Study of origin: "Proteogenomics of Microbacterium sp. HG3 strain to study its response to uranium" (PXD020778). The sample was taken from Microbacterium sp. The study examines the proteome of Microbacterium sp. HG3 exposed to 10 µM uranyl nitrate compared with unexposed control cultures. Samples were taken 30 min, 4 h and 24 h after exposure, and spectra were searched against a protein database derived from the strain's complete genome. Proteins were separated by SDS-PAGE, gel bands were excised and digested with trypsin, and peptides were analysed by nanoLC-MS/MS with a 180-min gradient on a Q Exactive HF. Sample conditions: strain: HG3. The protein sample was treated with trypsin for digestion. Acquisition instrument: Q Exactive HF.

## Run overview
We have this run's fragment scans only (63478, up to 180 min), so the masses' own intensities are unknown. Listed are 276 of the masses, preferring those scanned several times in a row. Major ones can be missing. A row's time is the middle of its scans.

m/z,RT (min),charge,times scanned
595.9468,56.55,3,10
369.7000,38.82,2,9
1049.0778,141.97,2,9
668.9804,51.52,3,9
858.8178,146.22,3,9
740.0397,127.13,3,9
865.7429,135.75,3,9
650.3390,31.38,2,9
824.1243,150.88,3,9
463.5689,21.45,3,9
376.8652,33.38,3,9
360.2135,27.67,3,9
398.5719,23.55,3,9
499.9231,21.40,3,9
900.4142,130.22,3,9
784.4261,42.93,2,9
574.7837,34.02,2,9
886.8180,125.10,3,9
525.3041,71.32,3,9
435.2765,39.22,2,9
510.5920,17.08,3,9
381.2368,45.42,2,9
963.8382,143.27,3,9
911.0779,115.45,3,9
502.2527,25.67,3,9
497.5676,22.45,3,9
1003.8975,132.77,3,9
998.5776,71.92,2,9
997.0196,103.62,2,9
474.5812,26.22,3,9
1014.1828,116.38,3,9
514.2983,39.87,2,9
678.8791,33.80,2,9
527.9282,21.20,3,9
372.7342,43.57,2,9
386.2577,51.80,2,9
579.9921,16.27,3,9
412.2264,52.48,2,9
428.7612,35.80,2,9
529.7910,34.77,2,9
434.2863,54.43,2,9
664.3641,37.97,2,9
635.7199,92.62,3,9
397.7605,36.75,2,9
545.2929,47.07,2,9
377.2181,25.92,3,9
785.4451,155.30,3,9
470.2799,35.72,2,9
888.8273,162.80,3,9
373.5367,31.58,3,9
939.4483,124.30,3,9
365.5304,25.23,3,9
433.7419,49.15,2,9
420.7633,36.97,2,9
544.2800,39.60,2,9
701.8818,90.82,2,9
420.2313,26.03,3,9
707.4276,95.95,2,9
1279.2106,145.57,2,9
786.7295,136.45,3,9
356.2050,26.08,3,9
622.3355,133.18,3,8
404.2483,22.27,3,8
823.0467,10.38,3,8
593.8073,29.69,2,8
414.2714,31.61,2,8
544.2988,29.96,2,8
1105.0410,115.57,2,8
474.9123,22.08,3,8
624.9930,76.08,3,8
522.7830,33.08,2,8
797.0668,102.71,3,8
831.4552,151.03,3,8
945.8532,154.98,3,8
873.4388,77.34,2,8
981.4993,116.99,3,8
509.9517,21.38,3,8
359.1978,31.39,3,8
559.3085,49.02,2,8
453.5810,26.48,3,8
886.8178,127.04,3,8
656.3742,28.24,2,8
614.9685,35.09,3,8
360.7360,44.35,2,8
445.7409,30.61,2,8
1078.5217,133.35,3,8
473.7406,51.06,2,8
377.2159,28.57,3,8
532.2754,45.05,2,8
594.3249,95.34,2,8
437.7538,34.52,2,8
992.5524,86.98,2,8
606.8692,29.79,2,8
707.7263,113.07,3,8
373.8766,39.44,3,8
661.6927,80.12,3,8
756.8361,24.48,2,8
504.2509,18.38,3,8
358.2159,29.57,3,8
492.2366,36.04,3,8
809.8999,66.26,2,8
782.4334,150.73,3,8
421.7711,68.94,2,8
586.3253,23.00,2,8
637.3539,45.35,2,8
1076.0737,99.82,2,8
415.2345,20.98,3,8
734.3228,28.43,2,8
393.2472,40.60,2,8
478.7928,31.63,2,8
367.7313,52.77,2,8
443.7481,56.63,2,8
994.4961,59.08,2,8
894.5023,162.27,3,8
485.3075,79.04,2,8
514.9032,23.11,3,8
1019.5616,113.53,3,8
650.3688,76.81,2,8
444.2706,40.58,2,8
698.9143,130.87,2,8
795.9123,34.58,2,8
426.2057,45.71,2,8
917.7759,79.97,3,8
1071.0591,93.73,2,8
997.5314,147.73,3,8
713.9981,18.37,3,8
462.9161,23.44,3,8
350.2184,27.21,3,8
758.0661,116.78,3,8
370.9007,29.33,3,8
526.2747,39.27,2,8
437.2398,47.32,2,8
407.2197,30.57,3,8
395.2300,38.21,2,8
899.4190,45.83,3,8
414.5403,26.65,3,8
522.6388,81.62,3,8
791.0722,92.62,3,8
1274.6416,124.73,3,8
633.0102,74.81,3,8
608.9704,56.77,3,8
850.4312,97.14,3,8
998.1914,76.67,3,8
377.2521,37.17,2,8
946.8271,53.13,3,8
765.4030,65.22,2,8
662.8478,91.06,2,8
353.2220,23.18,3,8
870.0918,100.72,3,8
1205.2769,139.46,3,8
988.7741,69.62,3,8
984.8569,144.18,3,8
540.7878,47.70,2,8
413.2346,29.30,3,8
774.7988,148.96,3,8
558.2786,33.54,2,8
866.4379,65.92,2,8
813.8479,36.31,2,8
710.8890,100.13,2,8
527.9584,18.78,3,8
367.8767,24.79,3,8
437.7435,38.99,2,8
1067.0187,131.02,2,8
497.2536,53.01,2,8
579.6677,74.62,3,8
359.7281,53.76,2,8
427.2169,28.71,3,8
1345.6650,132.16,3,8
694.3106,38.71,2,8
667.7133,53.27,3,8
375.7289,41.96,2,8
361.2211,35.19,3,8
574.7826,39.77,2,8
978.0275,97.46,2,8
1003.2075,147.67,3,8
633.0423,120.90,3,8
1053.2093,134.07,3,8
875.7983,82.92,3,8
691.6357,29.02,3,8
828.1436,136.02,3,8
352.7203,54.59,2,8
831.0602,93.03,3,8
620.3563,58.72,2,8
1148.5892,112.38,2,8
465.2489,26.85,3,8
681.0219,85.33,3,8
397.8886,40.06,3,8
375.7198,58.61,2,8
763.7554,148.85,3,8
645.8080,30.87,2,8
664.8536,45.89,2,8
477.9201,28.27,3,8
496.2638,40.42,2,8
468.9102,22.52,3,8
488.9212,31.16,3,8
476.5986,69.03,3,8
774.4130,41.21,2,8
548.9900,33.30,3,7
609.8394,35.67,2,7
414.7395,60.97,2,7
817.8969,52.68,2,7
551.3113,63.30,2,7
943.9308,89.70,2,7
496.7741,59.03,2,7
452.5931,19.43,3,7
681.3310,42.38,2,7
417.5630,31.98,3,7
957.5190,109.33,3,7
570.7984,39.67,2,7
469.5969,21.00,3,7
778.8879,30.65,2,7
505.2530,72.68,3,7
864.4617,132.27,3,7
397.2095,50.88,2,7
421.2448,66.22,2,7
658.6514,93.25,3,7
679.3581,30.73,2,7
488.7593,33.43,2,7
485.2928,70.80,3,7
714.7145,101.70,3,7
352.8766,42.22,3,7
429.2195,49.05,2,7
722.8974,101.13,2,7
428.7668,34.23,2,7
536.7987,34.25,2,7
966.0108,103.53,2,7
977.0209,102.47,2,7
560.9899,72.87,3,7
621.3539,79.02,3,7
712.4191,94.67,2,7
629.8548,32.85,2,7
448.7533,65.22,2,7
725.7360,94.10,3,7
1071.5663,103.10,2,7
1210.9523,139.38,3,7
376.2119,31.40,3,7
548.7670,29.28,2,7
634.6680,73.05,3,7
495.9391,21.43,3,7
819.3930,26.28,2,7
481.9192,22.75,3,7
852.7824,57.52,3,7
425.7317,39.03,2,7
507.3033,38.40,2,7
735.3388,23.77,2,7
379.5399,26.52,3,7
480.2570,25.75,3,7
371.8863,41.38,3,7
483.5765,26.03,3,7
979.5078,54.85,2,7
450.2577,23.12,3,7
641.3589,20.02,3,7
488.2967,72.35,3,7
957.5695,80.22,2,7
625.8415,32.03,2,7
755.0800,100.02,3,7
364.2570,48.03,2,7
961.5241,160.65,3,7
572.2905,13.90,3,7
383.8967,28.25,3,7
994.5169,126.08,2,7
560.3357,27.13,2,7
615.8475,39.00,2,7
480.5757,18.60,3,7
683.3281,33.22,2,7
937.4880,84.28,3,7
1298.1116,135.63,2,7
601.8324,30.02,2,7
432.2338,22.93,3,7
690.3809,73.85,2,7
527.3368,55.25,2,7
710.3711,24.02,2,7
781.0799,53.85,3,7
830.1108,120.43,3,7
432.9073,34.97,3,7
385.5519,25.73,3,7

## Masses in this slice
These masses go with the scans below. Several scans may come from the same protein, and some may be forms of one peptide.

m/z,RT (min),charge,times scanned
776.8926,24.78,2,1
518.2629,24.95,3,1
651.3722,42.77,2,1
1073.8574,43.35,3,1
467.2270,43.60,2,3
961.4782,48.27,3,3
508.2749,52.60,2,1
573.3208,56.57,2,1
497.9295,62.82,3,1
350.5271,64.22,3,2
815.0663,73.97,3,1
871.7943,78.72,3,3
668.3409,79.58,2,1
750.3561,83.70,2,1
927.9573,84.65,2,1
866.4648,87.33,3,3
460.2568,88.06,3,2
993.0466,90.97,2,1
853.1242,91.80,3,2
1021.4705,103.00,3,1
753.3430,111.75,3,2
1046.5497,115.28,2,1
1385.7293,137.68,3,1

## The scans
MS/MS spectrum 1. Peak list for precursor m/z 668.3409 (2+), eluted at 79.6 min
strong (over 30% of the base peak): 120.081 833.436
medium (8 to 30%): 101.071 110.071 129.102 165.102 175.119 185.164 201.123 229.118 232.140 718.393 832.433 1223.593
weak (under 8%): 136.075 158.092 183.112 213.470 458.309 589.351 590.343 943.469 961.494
Peak annotations: y1 = 175.119; y2 = 232.140; y4 = 458.309; y5 = 589.351; y6 = 718.393; y7 = 832.433; b2 = 229.118; y1-NH3 = 158.092; y8-NH3 = 943.469; a2 = 201.123; imm(Q) = 101.071; imm(F) = 120.081
Candidates, best first:
1. LDFQNEMLLGR	99%
Protein: DUF917 domain-containing protein (NMQ05_01570, A0ACD4B6C6, Microbacterium maritypicum)

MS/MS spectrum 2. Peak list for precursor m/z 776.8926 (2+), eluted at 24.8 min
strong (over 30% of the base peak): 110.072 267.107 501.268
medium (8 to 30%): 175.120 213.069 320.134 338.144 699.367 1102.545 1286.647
Peak annotations: y5 = 501.268; y7 = 699.367; y10 = 1102.545; b2 = 267.107; b3 = 338.144; b3-H2O = 320.134; imm(H) = 110.072
Candidates, best first:
1. HEAIFQQPTPGAEK	90%
Protein: Protein GrpE (grpE, A0AAJ5VAQ6, Microbacterium maritypicum)

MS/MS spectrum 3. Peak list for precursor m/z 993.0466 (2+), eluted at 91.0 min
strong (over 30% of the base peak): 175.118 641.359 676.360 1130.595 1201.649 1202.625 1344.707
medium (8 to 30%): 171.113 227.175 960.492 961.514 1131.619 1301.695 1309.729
Peak annotations: y1 = 175.118; y6 = 676.360; y12 = 1344.707; b5 = 641.359
Candidates, best first:
1. ELRLEPPVIFDTELASR	60%

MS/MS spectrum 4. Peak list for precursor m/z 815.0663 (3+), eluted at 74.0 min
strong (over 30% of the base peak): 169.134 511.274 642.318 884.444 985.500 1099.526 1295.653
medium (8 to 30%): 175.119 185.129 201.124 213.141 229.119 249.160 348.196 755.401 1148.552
Peak annotations: y1 = 175.119; y5 = 511.274; y6 = 642.318; y7 = 755.401; y8 = 884.444; y9 = 985.500; y10 = 1148.552; b2 = 229.119; b9 = 1099.526; b11 = 1295.653; a2 = 201.124
Candidates, best first:
1. LDVDEERIEPVYTELMGAHAR	90%
Protein: Ferritin-like domain-containing protein (NMQ05_11680, A0ACD4B2P1, Microbacterium maritypicum)

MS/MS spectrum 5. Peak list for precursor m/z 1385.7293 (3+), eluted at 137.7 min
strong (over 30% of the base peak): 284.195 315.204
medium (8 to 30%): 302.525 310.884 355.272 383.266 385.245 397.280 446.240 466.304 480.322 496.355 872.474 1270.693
Peak annotations: y3 = 315.204; y4 = 446.240; y8 = 872.474; y12 = 1270.693; b3 = 284.195; b4 = 383.266; b5 = 496.355; internal AVLT = 385.245; internal LAVL = 397.280
Candidates, best first:
1. VLAVLTPEDFGEQNVQAFGLDKGENIVAVIDVLDVMPAK via the M+1 peak	35%
2. VLAVLTPEDFGEQNVQAFGLDKGEN(+0.98)IVAVIDVLDVMPAK	10%
3. VLAVLTPEDFGEQN(+0.98)VQAFGLDKGENIVAVIDVLDVMPAK	10%
Deamidation and a 13C precursor both add about 1 Da.

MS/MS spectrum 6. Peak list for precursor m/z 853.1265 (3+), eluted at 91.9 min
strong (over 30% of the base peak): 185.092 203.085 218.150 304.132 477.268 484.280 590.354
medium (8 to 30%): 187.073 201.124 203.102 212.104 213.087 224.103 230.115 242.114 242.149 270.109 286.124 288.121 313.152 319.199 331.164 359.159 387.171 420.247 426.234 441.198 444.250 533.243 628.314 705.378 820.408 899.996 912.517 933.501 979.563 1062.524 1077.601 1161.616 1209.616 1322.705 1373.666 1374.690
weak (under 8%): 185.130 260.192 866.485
Peak annotations: y2 = 218.150; y3 = 319.199; y4 = 420.247; y5 = 477.268; y6 = 590.354; y7 = 705.378; y8 = 820.408; y9 = 933.501; y10 = 1062.524; y11 = 1161.616; y13 = 1373.666; y17++ = 899.996; b2 = 203.085; b3 = 304.132; b6 = 533.243; y2-NH3 = 201.124; b3-H2O = 286.124; b4-H2O = 387.171; b7-H2O = 628.314; internal PD-CO = 185.092; internal AL = 185.130; internal TT = 203.102; internal TGA-H2O = 212.104; internal PD = 213.087; internal TGA = 230.115; internal GAL = 242.149; internal ATTG = 331.164; internal PDVE = 441.198
Candidates, best first:
1. MATTGALIGLRVPDVEIDDIGTTAK	99%

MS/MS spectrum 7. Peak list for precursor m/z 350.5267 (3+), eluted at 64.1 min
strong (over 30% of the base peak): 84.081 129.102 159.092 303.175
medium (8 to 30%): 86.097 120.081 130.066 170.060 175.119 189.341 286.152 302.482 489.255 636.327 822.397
Peak annotations: y1 = 175.119; y2 = 303.175; y3 = 489.255; y4 = 636.327; y5 = 822.397; y2-NH3 = 286.152; imm(K-NH3) = 84.081; imm(F) = 120.081; imm(W) = 159.092
Candidates, best first:
1. VKWFWQR	99%
Protein: Ferritin-like domain-containing protein (NMQ05_11680, A0ACD4B2P1, Microbacterium maritypicum)

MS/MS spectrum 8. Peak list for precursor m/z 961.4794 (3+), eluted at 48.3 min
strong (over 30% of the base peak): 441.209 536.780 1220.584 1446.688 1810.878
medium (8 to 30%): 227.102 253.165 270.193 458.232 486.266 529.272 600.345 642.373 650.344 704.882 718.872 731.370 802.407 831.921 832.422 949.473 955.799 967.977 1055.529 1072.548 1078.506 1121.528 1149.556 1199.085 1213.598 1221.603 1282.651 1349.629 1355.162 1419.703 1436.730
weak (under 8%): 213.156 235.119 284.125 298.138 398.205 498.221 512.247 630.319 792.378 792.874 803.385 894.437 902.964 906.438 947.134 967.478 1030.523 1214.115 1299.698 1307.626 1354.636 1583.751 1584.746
Peak annotations: y4 = 458.232; y5 = 529.272; y6 = 630.319; y7 = 731.370; y8 = 802.407; y9 = 949.473; y10 = 1078.506; y11 = 1149.556; y12 = 1220.584; y13 = 1349.629; y14 = 1446.688; y15 = 1583.751; y15++ = 792.378; y17 = 1810.878; y22++ = 1199.085; b2 = 270.193; b4 = 486.266; b5 = 642.373; b9 = 1072.548; b9++ = 536.780; b11 = 1299.698; b11++ = 650.344; b12 = 1436.730; b12++ = 718.872; b14++ = 831.921; b16++ = 902.964; b17++ = 967.478; b25++ = 1354.636; y4-NH3 = 441.209; y5-NH3 = 512.247; b2-NH3 = 253.165; b4-NH3++ = 235.119; b9-NH3 = 1055.529; b11-NH3 = 1282.651; b12-NH3 = 1419.703; b16-NH3++ = 894.437; p-NH3+++ = 955.799; internal PE = 227.102; internal PGE = 284.125; internal PEA = 298.138; internal PEAAE = 498.221; y15++ iso1 = 792.874; b14++ iso1 = 832.422; y15 iso1 = 1584.746
Candidates, best first:
1. IRSERPAFDLNHPEAAEFATTAPGER	99%
Protein: Cytochrome c oxidase subunit 1 (ctaD1, A0A4Y4B317, Microbacterium maritypicum)

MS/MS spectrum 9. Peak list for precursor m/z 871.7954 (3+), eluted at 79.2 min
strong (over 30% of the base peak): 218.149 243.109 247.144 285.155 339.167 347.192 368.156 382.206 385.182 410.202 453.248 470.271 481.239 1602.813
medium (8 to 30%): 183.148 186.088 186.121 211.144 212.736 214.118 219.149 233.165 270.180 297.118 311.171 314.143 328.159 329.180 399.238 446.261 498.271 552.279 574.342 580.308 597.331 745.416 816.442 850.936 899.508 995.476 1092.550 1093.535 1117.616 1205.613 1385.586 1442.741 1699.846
Peak annotations: y2 = 218.149; y3 = 347.192; y4 = 446.261; y7 = 745.416; y8 = 816.442; y10 = 1092.550; y11 = 1205.613; y15 = 1602.813; y16 = 1699.846; b3 = 214.118; b4 = 328.159; b5 = 385.182; b6 = 498.271; b7 = 597.331; y3-H2O = 329.180; b5-NH3 = 368.156; b6-NH3 = 481.239; b7-NH3 = 580.308; a3 = 186.121; a6 = 470.271; internal AN = 186.088; internal VF-CO = 219.149; internal ANG = 243.109; internal VF = 247.144; internal GIV = 270.180; internal NGI = 285.155; internal AANG = 314.143; internal GPPS = 339.167
Candidates, best first:
1. AAANGIVFIGPPSNVLEM(+15.99)AGNKVEAK	99%

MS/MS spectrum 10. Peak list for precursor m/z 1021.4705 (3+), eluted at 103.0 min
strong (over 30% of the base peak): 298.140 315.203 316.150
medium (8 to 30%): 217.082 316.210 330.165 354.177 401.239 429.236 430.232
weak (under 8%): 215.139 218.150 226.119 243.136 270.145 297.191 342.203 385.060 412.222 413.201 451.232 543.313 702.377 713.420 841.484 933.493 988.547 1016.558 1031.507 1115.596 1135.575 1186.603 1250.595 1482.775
Peak annotations: none
Candidates, best first: no confident match

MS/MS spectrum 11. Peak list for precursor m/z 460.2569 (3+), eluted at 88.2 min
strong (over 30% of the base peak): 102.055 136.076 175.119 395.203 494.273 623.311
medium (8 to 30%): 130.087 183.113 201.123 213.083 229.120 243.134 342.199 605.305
Peak annotations: y1 = 175.119; y3 = 395.203; y4 = 494.273; y5 = 623.311; y5-H2O = 605.305; internal EV-CO = 201.123; internal EV = 229.120; internal LE = 243.134; imm(E) = 102.055; imm(Y) = 136.076
Candidates, best first:
1. TTILEVVEVGYR	90%
Protein: Protein GrpE (grpE, A0AAJ5VAQ6, Microbacterium maritypicum)

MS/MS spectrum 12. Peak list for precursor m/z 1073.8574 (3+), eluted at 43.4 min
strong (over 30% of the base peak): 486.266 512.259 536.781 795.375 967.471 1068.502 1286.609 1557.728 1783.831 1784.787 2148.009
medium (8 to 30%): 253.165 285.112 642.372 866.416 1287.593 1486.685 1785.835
Compared with scan 8, this peptide measures about 337.13 Da heavier. Shared peaks include that scan's b4, b5 and b9++. Moved by the same mass: scan 8's y4 to 795.375 (y7 here), y5 to 866.416 (y8 here), y6 to 967.471 (y9 here), y7 to 1068.502 (y10 here), y9 to 1286.609 (y12 here).
Peak annotations: y4 = 512.259; y7 = 795.375; y8 = 866.416; y9 = 967.471; y10 = 1068.502; y12 = 1286.609; y14 = 1486.685; y15 = 1557.728; y17 = 1783.831; y20 = 2148.009; b4 = 486.266; b5 = 642.372; b9++ = 536.781; b2-NH3 = 253.165
Candidates, best first:
1. IRSERPAFDLNHPEAAEFATTAPGEREAH	90%
Protein: Cytochrome c oxidase subunit 1 (ctaD1, A0A4Y4B317, Microbacterium maritypicum)

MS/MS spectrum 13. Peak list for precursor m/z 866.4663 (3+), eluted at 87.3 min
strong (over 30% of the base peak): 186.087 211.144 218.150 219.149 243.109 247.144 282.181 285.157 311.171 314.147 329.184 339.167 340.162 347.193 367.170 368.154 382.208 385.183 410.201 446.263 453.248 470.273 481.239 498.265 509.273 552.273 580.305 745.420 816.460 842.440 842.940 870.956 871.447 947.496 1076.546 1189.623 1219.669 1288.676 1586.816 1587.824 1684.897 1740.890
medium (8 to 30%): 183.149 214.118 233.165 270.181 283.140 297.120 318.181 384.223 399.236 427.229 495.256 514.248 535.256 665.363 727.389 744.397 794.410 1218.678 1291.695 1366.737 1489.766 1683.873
Compared with scan 9, the neutral mass is about 15.99 Da lighter. Shared peaks include scan 9's b3, b5, b6, y2, y3, y4, y7 and y8. Shifted by that mass: that scan's y10 to 1076.546, y11 to 1189.623, y15 to 1586.816, y16 to 1683.873.
Peak annotations: y2 = 218.150; y3 = 347.193; y4 = 446.263; y7 = 745.420; y8 = 816.460; y9 = 947.496; y10 = 1076.546; y11 = 1189.623; y12 = 1288.676; y14 = 1489.766; y15 = 1586.816; y16 = 1683.873; y16++ = 842.440; y17 = 1740.890; y17++ = 870.956; b3 = 214.118; b5 = 385.183; b6 = 498.265; b8 = 744.397; y3-H2O = 329.184; b5-H2O = 367.170; b5-NH3 = 368.154; b6-NH3 = 481.239; b7-NH3 = 580.305; a6 = 470.273; internal AN = 186.087; internal VF-CO = 219.149; internal ANG = 243.109; internal VF = 247.144; internal GIV = 270.181; internal NGI = 285.157; internal AANG = 314.147; internal FIG = 318.181; internal GPPS = 339.167; internal NGIV = 384.223; internal GNKV = 399.236; internal PPSNV = 495.256; y16++ iso1 = 842.940; y15 iso1 = 1587.824
Candidates, best first:
1. AAANGIVFIGPPSNVLEMAGNKVEAK	99%

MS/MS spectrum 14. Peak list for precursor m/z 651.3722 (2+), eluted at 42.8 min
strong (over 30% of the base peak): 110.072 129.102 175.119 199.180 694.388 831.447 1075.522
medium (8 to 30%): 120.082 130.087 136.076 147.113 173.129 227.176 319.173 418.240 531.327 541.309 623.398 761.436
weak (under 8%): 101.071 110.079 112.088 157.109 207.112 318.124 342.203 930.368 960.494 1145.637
Peak annotations: y1 = 175.119; y6 = 761.436; y10 = 1145.637; b5 = 541.309; y1-H2O = 157.109; y2-NH3 = 318.124; imm(R-NH3) = 112.088
Candidates, best first:
1. RLVGDTILVC(+57.02)R	90%
Protein: Ferritin-like domain-containing protein (NMQ05_11680, A0ACD4B2P1, Microbacterium maritypicum)
Further peaks fit a co-eluting peptide: LLDEHYLVGSR [z=2] - b2 = 227.176; y3 = 319.173; b3 = 342.203; y4 = 418.240; y5 = 531.327; y6 = 694.388; y7 = 831.447; y8 = 960.494; y9 = 1075.522

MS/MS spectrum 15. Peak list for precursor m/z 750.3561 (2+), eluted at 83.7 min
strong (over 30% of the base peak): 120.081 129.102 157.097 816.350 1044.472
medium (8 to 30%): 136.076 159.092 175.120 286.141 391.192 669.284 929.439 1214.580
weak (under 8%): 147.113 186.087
Peak annotations: y1 = 175.120; y3 = 391.192; y5 = 669.284; y6 = 816.350; y7 = 929.439; y8 = 1044.472; y10 = 1214.580; b2 = 157.097; b3 = 286.141; a2 = 129.102; imm(F) = 120.081; imm(Y) = 136.076
Candidates, best first:
1. GVEGIDLFYDESR	99%

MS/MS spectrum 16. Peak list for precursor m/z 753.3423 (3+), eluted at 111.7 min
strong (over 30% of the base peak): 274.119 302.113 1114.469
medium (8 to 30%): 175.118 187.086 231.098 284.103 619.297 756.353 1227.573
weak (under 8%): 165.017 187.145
Peak annotations: y1 = 175.118; y6 = 619.297; y7 = 756.353; y11 = 1114.469; b2 = 302.113; b2-H2O = 284.103; a2 = 274.119; internal TE = 231.098
Candidates, best first:
1. DWLTELDSAIGDADHGANMAR	90%
Protein: Dihydroxyacetone kinase subunit L (dhaL, A0AAD3X1Z9, Microbacterium maritypicum)

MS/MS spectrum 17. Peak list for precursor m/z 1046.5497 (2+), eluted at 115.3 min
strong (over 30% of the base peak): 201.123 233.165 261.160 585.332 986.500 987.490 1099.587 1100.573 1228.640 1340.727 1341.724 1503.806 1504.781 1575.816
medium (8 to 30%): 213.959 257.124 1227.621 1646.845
Peak annotations: y8 = 986.500; y9 = 1099.587; y10 = 1228.640; y11 = 1341.724; y12 = 1504.781; y13 = 1575.816; y14 = 1646.845; b2 = 261.160; a2 = 233.165
Candidates, best first:
1. FLGQAAYLQ(+0.98)LGYFETLTR	90%
Protein: Ferritin-like domain-containing protein (NMQ05_11680, A0ACD4B2P1, Microbacterium maritypicum)

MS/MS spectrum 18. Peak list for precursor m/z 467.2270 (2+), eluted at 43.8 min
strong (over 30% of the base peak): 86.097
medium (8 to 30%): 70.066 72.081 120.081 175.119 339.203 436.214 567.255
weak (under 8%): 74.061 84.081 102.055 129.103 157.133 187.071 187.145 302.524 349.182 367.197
Peak annotations: y1 = 175.119; y3 = 349.182; y4 = 436.214; y5 = 567.255; b4 = 367.197; a4 = 339.203; imm(L/I) = 86.097
Candidates, best first:
1. (-17.03)-QAALMSSSR	99%
Protein: Cytochrome c oxidase subunit 1 (ctaD1, A0A4Y4B317, Microbacterium maritypicum)

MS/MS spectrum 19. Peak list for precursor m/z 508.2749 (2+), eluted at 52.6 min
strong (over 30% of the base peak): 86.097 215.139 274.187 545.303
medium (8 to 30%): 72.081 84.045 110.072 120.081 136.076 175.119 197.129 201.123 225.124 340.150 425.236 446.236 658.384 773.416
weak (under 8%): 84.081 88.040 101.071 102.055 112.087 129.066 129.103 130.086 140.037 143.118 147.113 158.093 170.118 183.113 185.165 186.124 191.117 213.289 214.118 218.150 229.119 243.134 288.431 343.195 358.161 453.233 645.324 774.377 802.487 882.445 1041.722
Peak annotations: y1 = 175.119; y2 = 274.187; y4 = 446.236; y5 = 545.303; y6 = 658.384; y7 = 773.416; b2 = 243.134; b3 = 358.161; y1-NH3 = 158.093; b2-H2O = 225.124; b3-H2O = 340.150; b4-H2O = 453.233; a1 = 102.055; a2 = 215.139; internal ID-CO = 201.123; internal ID = 229.119; imm(V) = 72.081; imm(E-H2O) = 84.045; imm(L/I) = 86.097; imm(D) = 88.040; imm(R-NH3) = 112.087
Candidates, best first:
1. EIDIVGDVR	99%

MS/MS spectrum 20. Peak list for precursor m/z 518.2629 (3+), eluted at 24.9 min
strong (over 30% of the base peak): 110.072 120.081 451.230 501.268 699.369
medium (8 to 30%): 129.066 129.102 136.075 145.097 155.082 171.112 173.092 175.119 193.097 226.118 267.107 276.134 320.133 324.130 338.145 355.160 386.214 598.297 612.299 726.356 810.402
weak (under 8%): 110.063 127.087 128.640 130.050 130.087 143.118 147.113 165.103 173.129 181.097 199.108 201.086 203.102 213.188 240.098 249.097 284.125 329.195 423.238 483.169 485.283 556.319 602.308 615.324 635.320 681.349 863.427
The same neutral mass as scan 2, in a different charge state and at about the same time. Shared peaks include scan 2's b2, b3, y5 and y7.
Peak annotations: y1 = 147.113; y5 = 501.268; y6 = 602.308; y7 = 699.369; b2 = 267.107; b3 = 338.145; b4 = 451.230; b4++ = 226.118; b5 = 598.297; b6 = 726.356; y1-H2O = 129.102; y1-NH3 = 130.087; y7-H2O = 681.349; y8-NH3 = 810.402; y12-NH3++ = 635.320; b2-H2O = 249.097; b3-H2O = 320.133; a4 = 423.238; internal PG-CO = 127.087; internal GA = 129.066; internal PG = 155.082; internal PT-CO = 171.112; internal EA-CO = 173.092; internal PT-H2O = 181.097; internal PT = 199.108; internal EA = 201.086; internal FQ = 276.134; internal PGAE = 355.160; imm(H) = 110.072; imm(F) = 120.081
Candidates, best first:
1. HEAIFQQPTPGAEK	99%
Protein: Protein GrpE (grpE, A0AAJ5VAQ6, Microbacterium maritypicum)

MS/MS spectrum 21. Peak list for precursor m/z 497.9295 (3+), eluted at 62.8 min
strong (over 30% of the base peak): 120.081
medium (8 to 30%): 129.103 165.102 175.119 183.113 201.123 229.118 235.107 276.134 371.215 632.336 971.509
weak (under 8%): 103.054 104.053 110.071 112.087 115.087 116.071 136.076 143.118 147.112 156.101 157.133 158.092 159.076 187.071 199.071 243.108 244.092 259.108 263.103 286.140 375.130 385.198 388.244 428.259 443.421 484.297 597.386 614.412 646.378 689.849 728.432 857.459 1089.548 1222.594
Against scan 1, this peptide measures about 156.10 Da heavier. The peaks in common include that scan's b2 and y1. Moved by the same mass: that scan's y2 to 388.244 (y3 here), y4 to 614.412 (y5 here).
Peak annotations: y1 = 175.119; y3 = 388.244; y5 = 614.412; y10++ = 632.336; y11++ = 689.849; b2 = 229.118; y1-NH3 = 158.092; y3-NH3 = 371.215; y4-NH3 = 484.297; y5-NH3 = 597.386; y6-NH3 = 728.432; y7-NH3 = 857.459; y8-NH3 = 971.509; a2 = 201.123; internal DF-CO = 235.107; internal QN = 243.108; internal NE = 244.092; internal DF = 263.103; internal FQ = 276.134; imm(M) = 104.053; imm(R-NH3) = 112.087; imm(F) = 120.081
Candidates, best first:
1. LDFQNEMLLGRR	90%
Protein: DUF917 domain-containing protein (NMQ05_01570, A0ACD4B6C6, Microbacterium maritypicum)

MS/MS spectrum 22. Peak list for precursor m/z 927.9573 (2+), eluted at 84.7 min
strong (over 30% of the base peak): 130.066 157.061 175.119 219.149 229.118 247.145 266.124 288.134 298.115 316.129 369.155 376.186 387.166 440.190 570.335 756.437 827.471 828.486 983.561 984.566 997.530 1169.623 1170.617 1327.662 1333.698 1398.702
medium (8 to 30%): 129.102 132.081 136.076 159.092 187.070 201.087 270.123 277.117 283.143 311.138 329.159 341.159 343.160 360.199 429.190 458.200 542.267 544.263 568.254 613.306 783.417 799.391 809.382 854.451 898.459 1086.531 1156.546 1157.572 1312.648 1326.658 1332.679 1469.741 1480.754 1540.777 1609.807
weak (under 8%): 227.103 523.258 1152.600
Peak annotations: y5 = 544.263; y7 = 809.382; y10 = 1156.546; y12 = 1326.658; b2 = 316.129; b3 = 387.166; b4 = 458.200; y2-H2O = 229.118; y4-H2O = 429.190; b2-H2O = 298.115; b3-H2O = 369.155; b4-H2O = 440.190; b6-H2O = 568.254; a2 = 288.134; internal WAA = 329.159; imm(Y) = 136.076; imm(W) = 159.092
Candidates, best first:
1. EWAAAGLALYHQPEAEV	90%
Further peaks fit a co-eluting peptide: FVEFYGEGVASVPLANR [z=2] - y1 = 175.119; b2 = 247.145; y3 = 360.199; b3 = 376.186; b4 = 523.258; y5 = 570.335; y7 = 756.437; y8 = 827.471; y10 = 983.561; y12 = 1169.623

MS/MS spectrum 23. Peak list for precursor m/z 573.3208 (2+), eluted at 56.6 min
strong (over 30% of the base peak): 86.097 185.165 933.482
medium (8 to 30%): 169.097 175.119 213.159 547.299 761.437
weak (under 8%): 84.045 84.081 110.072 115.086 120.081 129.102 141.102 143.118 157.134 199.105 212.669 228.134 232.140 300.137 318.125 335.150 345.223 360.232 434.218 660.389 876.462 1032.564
Peak annotations: y1 = 175.119; y2 = 335.150; y3 = 434.218; y4 = 547.299; y5 = 660.389; y6 = 761.437; y7 = 876.462; y8 = 933.482; y9 = 1032.564; b2 = 213.159; y2-NH3 = 318.125; a2 = 185.165; imm(L/I) = 86.097
Candidates, best first:
1. LVGDTILVC(+57.02)R	99%
Protein: Ferritin-like domain-containing protein (NMQ05_11680, A0ACD4B2P1, Microbacterium maritypicum)

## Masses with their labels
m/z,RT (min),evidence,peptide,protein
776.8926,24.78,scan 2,HEAIFQQPTPGAEK,grpE
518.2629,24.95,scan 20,HEAIFQQPTPGAEK,grpE
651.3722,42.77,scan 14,RLVGDTILVC(+57.02)R,Ferritin-like domain-containing protein (A0ACD4B2P1)
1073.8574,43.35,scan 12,IRSERPAFDLNHPEAAEFATTAPGEREAH,ctaD1
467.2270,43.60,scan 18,(-17.03)-QAALMSSSR,ctaD1
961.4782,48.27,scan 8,IRSERPAFDLNHPEAAEFATTAPGER,ctaD1
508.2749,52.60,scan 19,EIDIVGDVR,-
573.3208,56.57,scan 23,LVGDTILVC(+57.02)R,Ferritin-like domain-containing protein (A0ACD4B2P1)
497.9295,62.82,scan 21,LDFQNEMLLGRR,DUF917 domain-containing protein (A0ACD4B6C6)
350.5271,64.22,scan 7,VKWFWQR,Ferritin-like domain-containing protein (A0ACD4B2P1)
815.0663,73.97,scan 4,LDVDEERIEPVYTELMGAHAR,Ferritin-like domain-containing protein (A0ACD4B2P1)
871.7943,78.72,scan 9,AAANGIVFIGPPSNVLEM(+15.99)AGNKVEAK,-
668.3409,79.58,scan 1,LDFQNEMLLGR,DUF917 domain-containing protein (A0ACD4B6C6)
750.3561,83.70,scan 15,GVEGIDLFYDESR,-
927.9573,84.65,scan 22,EWAAAGLALYHQPEAEV,-
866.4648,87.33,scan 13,AAANGIVFIGPPSNVLEMAGNKVEAK,-
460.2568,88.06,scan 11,TTILEVVEVGYR,grpE
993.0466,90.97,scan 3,ELRLEPPVIFDTELASR (uncertain),-
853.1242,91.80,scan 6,MATTGALIGLRVPDVEIDDIGTTAK,-
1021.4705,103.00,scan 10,not assigned,-
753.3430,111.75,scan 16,DWLTELDSAIGDADHGANMAR,dhaL
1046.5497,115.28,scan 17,FLGQAAYLQ(+0.98)LGYFETLTR,Ferritin-like domain-containing protein (A0ACD4B2P1)
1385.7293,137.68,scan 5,VLAVLTPEDFGEQNVQAFGLDKGENIVAVIDVLDVMPAK via the M+1 peak (only a guess),-

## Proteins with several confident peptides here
- Scans 1 and 21: 2 peptides of DUF917 domain-containing protein (NMQ05_01570, A0ACD4B6C6, Microbacterium maritypicum). These scans cover residues 286-297 of its 382 residues.
- Scans 2, 11 and 20: 2 peptides of Protein GrpE (grpE, A0AAJ5VAQ6, Microbacterium maritypicum). These scans cover residues 174-199 of its 217 residues.
- Scans 4, 7, 14, 17 and 23: 5 peptides of Ferritin-like domain-containing protein (NMQ05_11680, A0ACD4B2P1, Microbacterium maritypicum). These scans cover residues 2-8, 42-59, 190-200 and 208-228 of its 237 residues.
- Scans 8, 12 and 18: 3 peptides of Cytochrome c oxidase subunit 1 (ctaD1, A0A4Y4B317, Microbacterium maritypicum). These scans cover residues 24-32 and 549-577 of its 577 residues.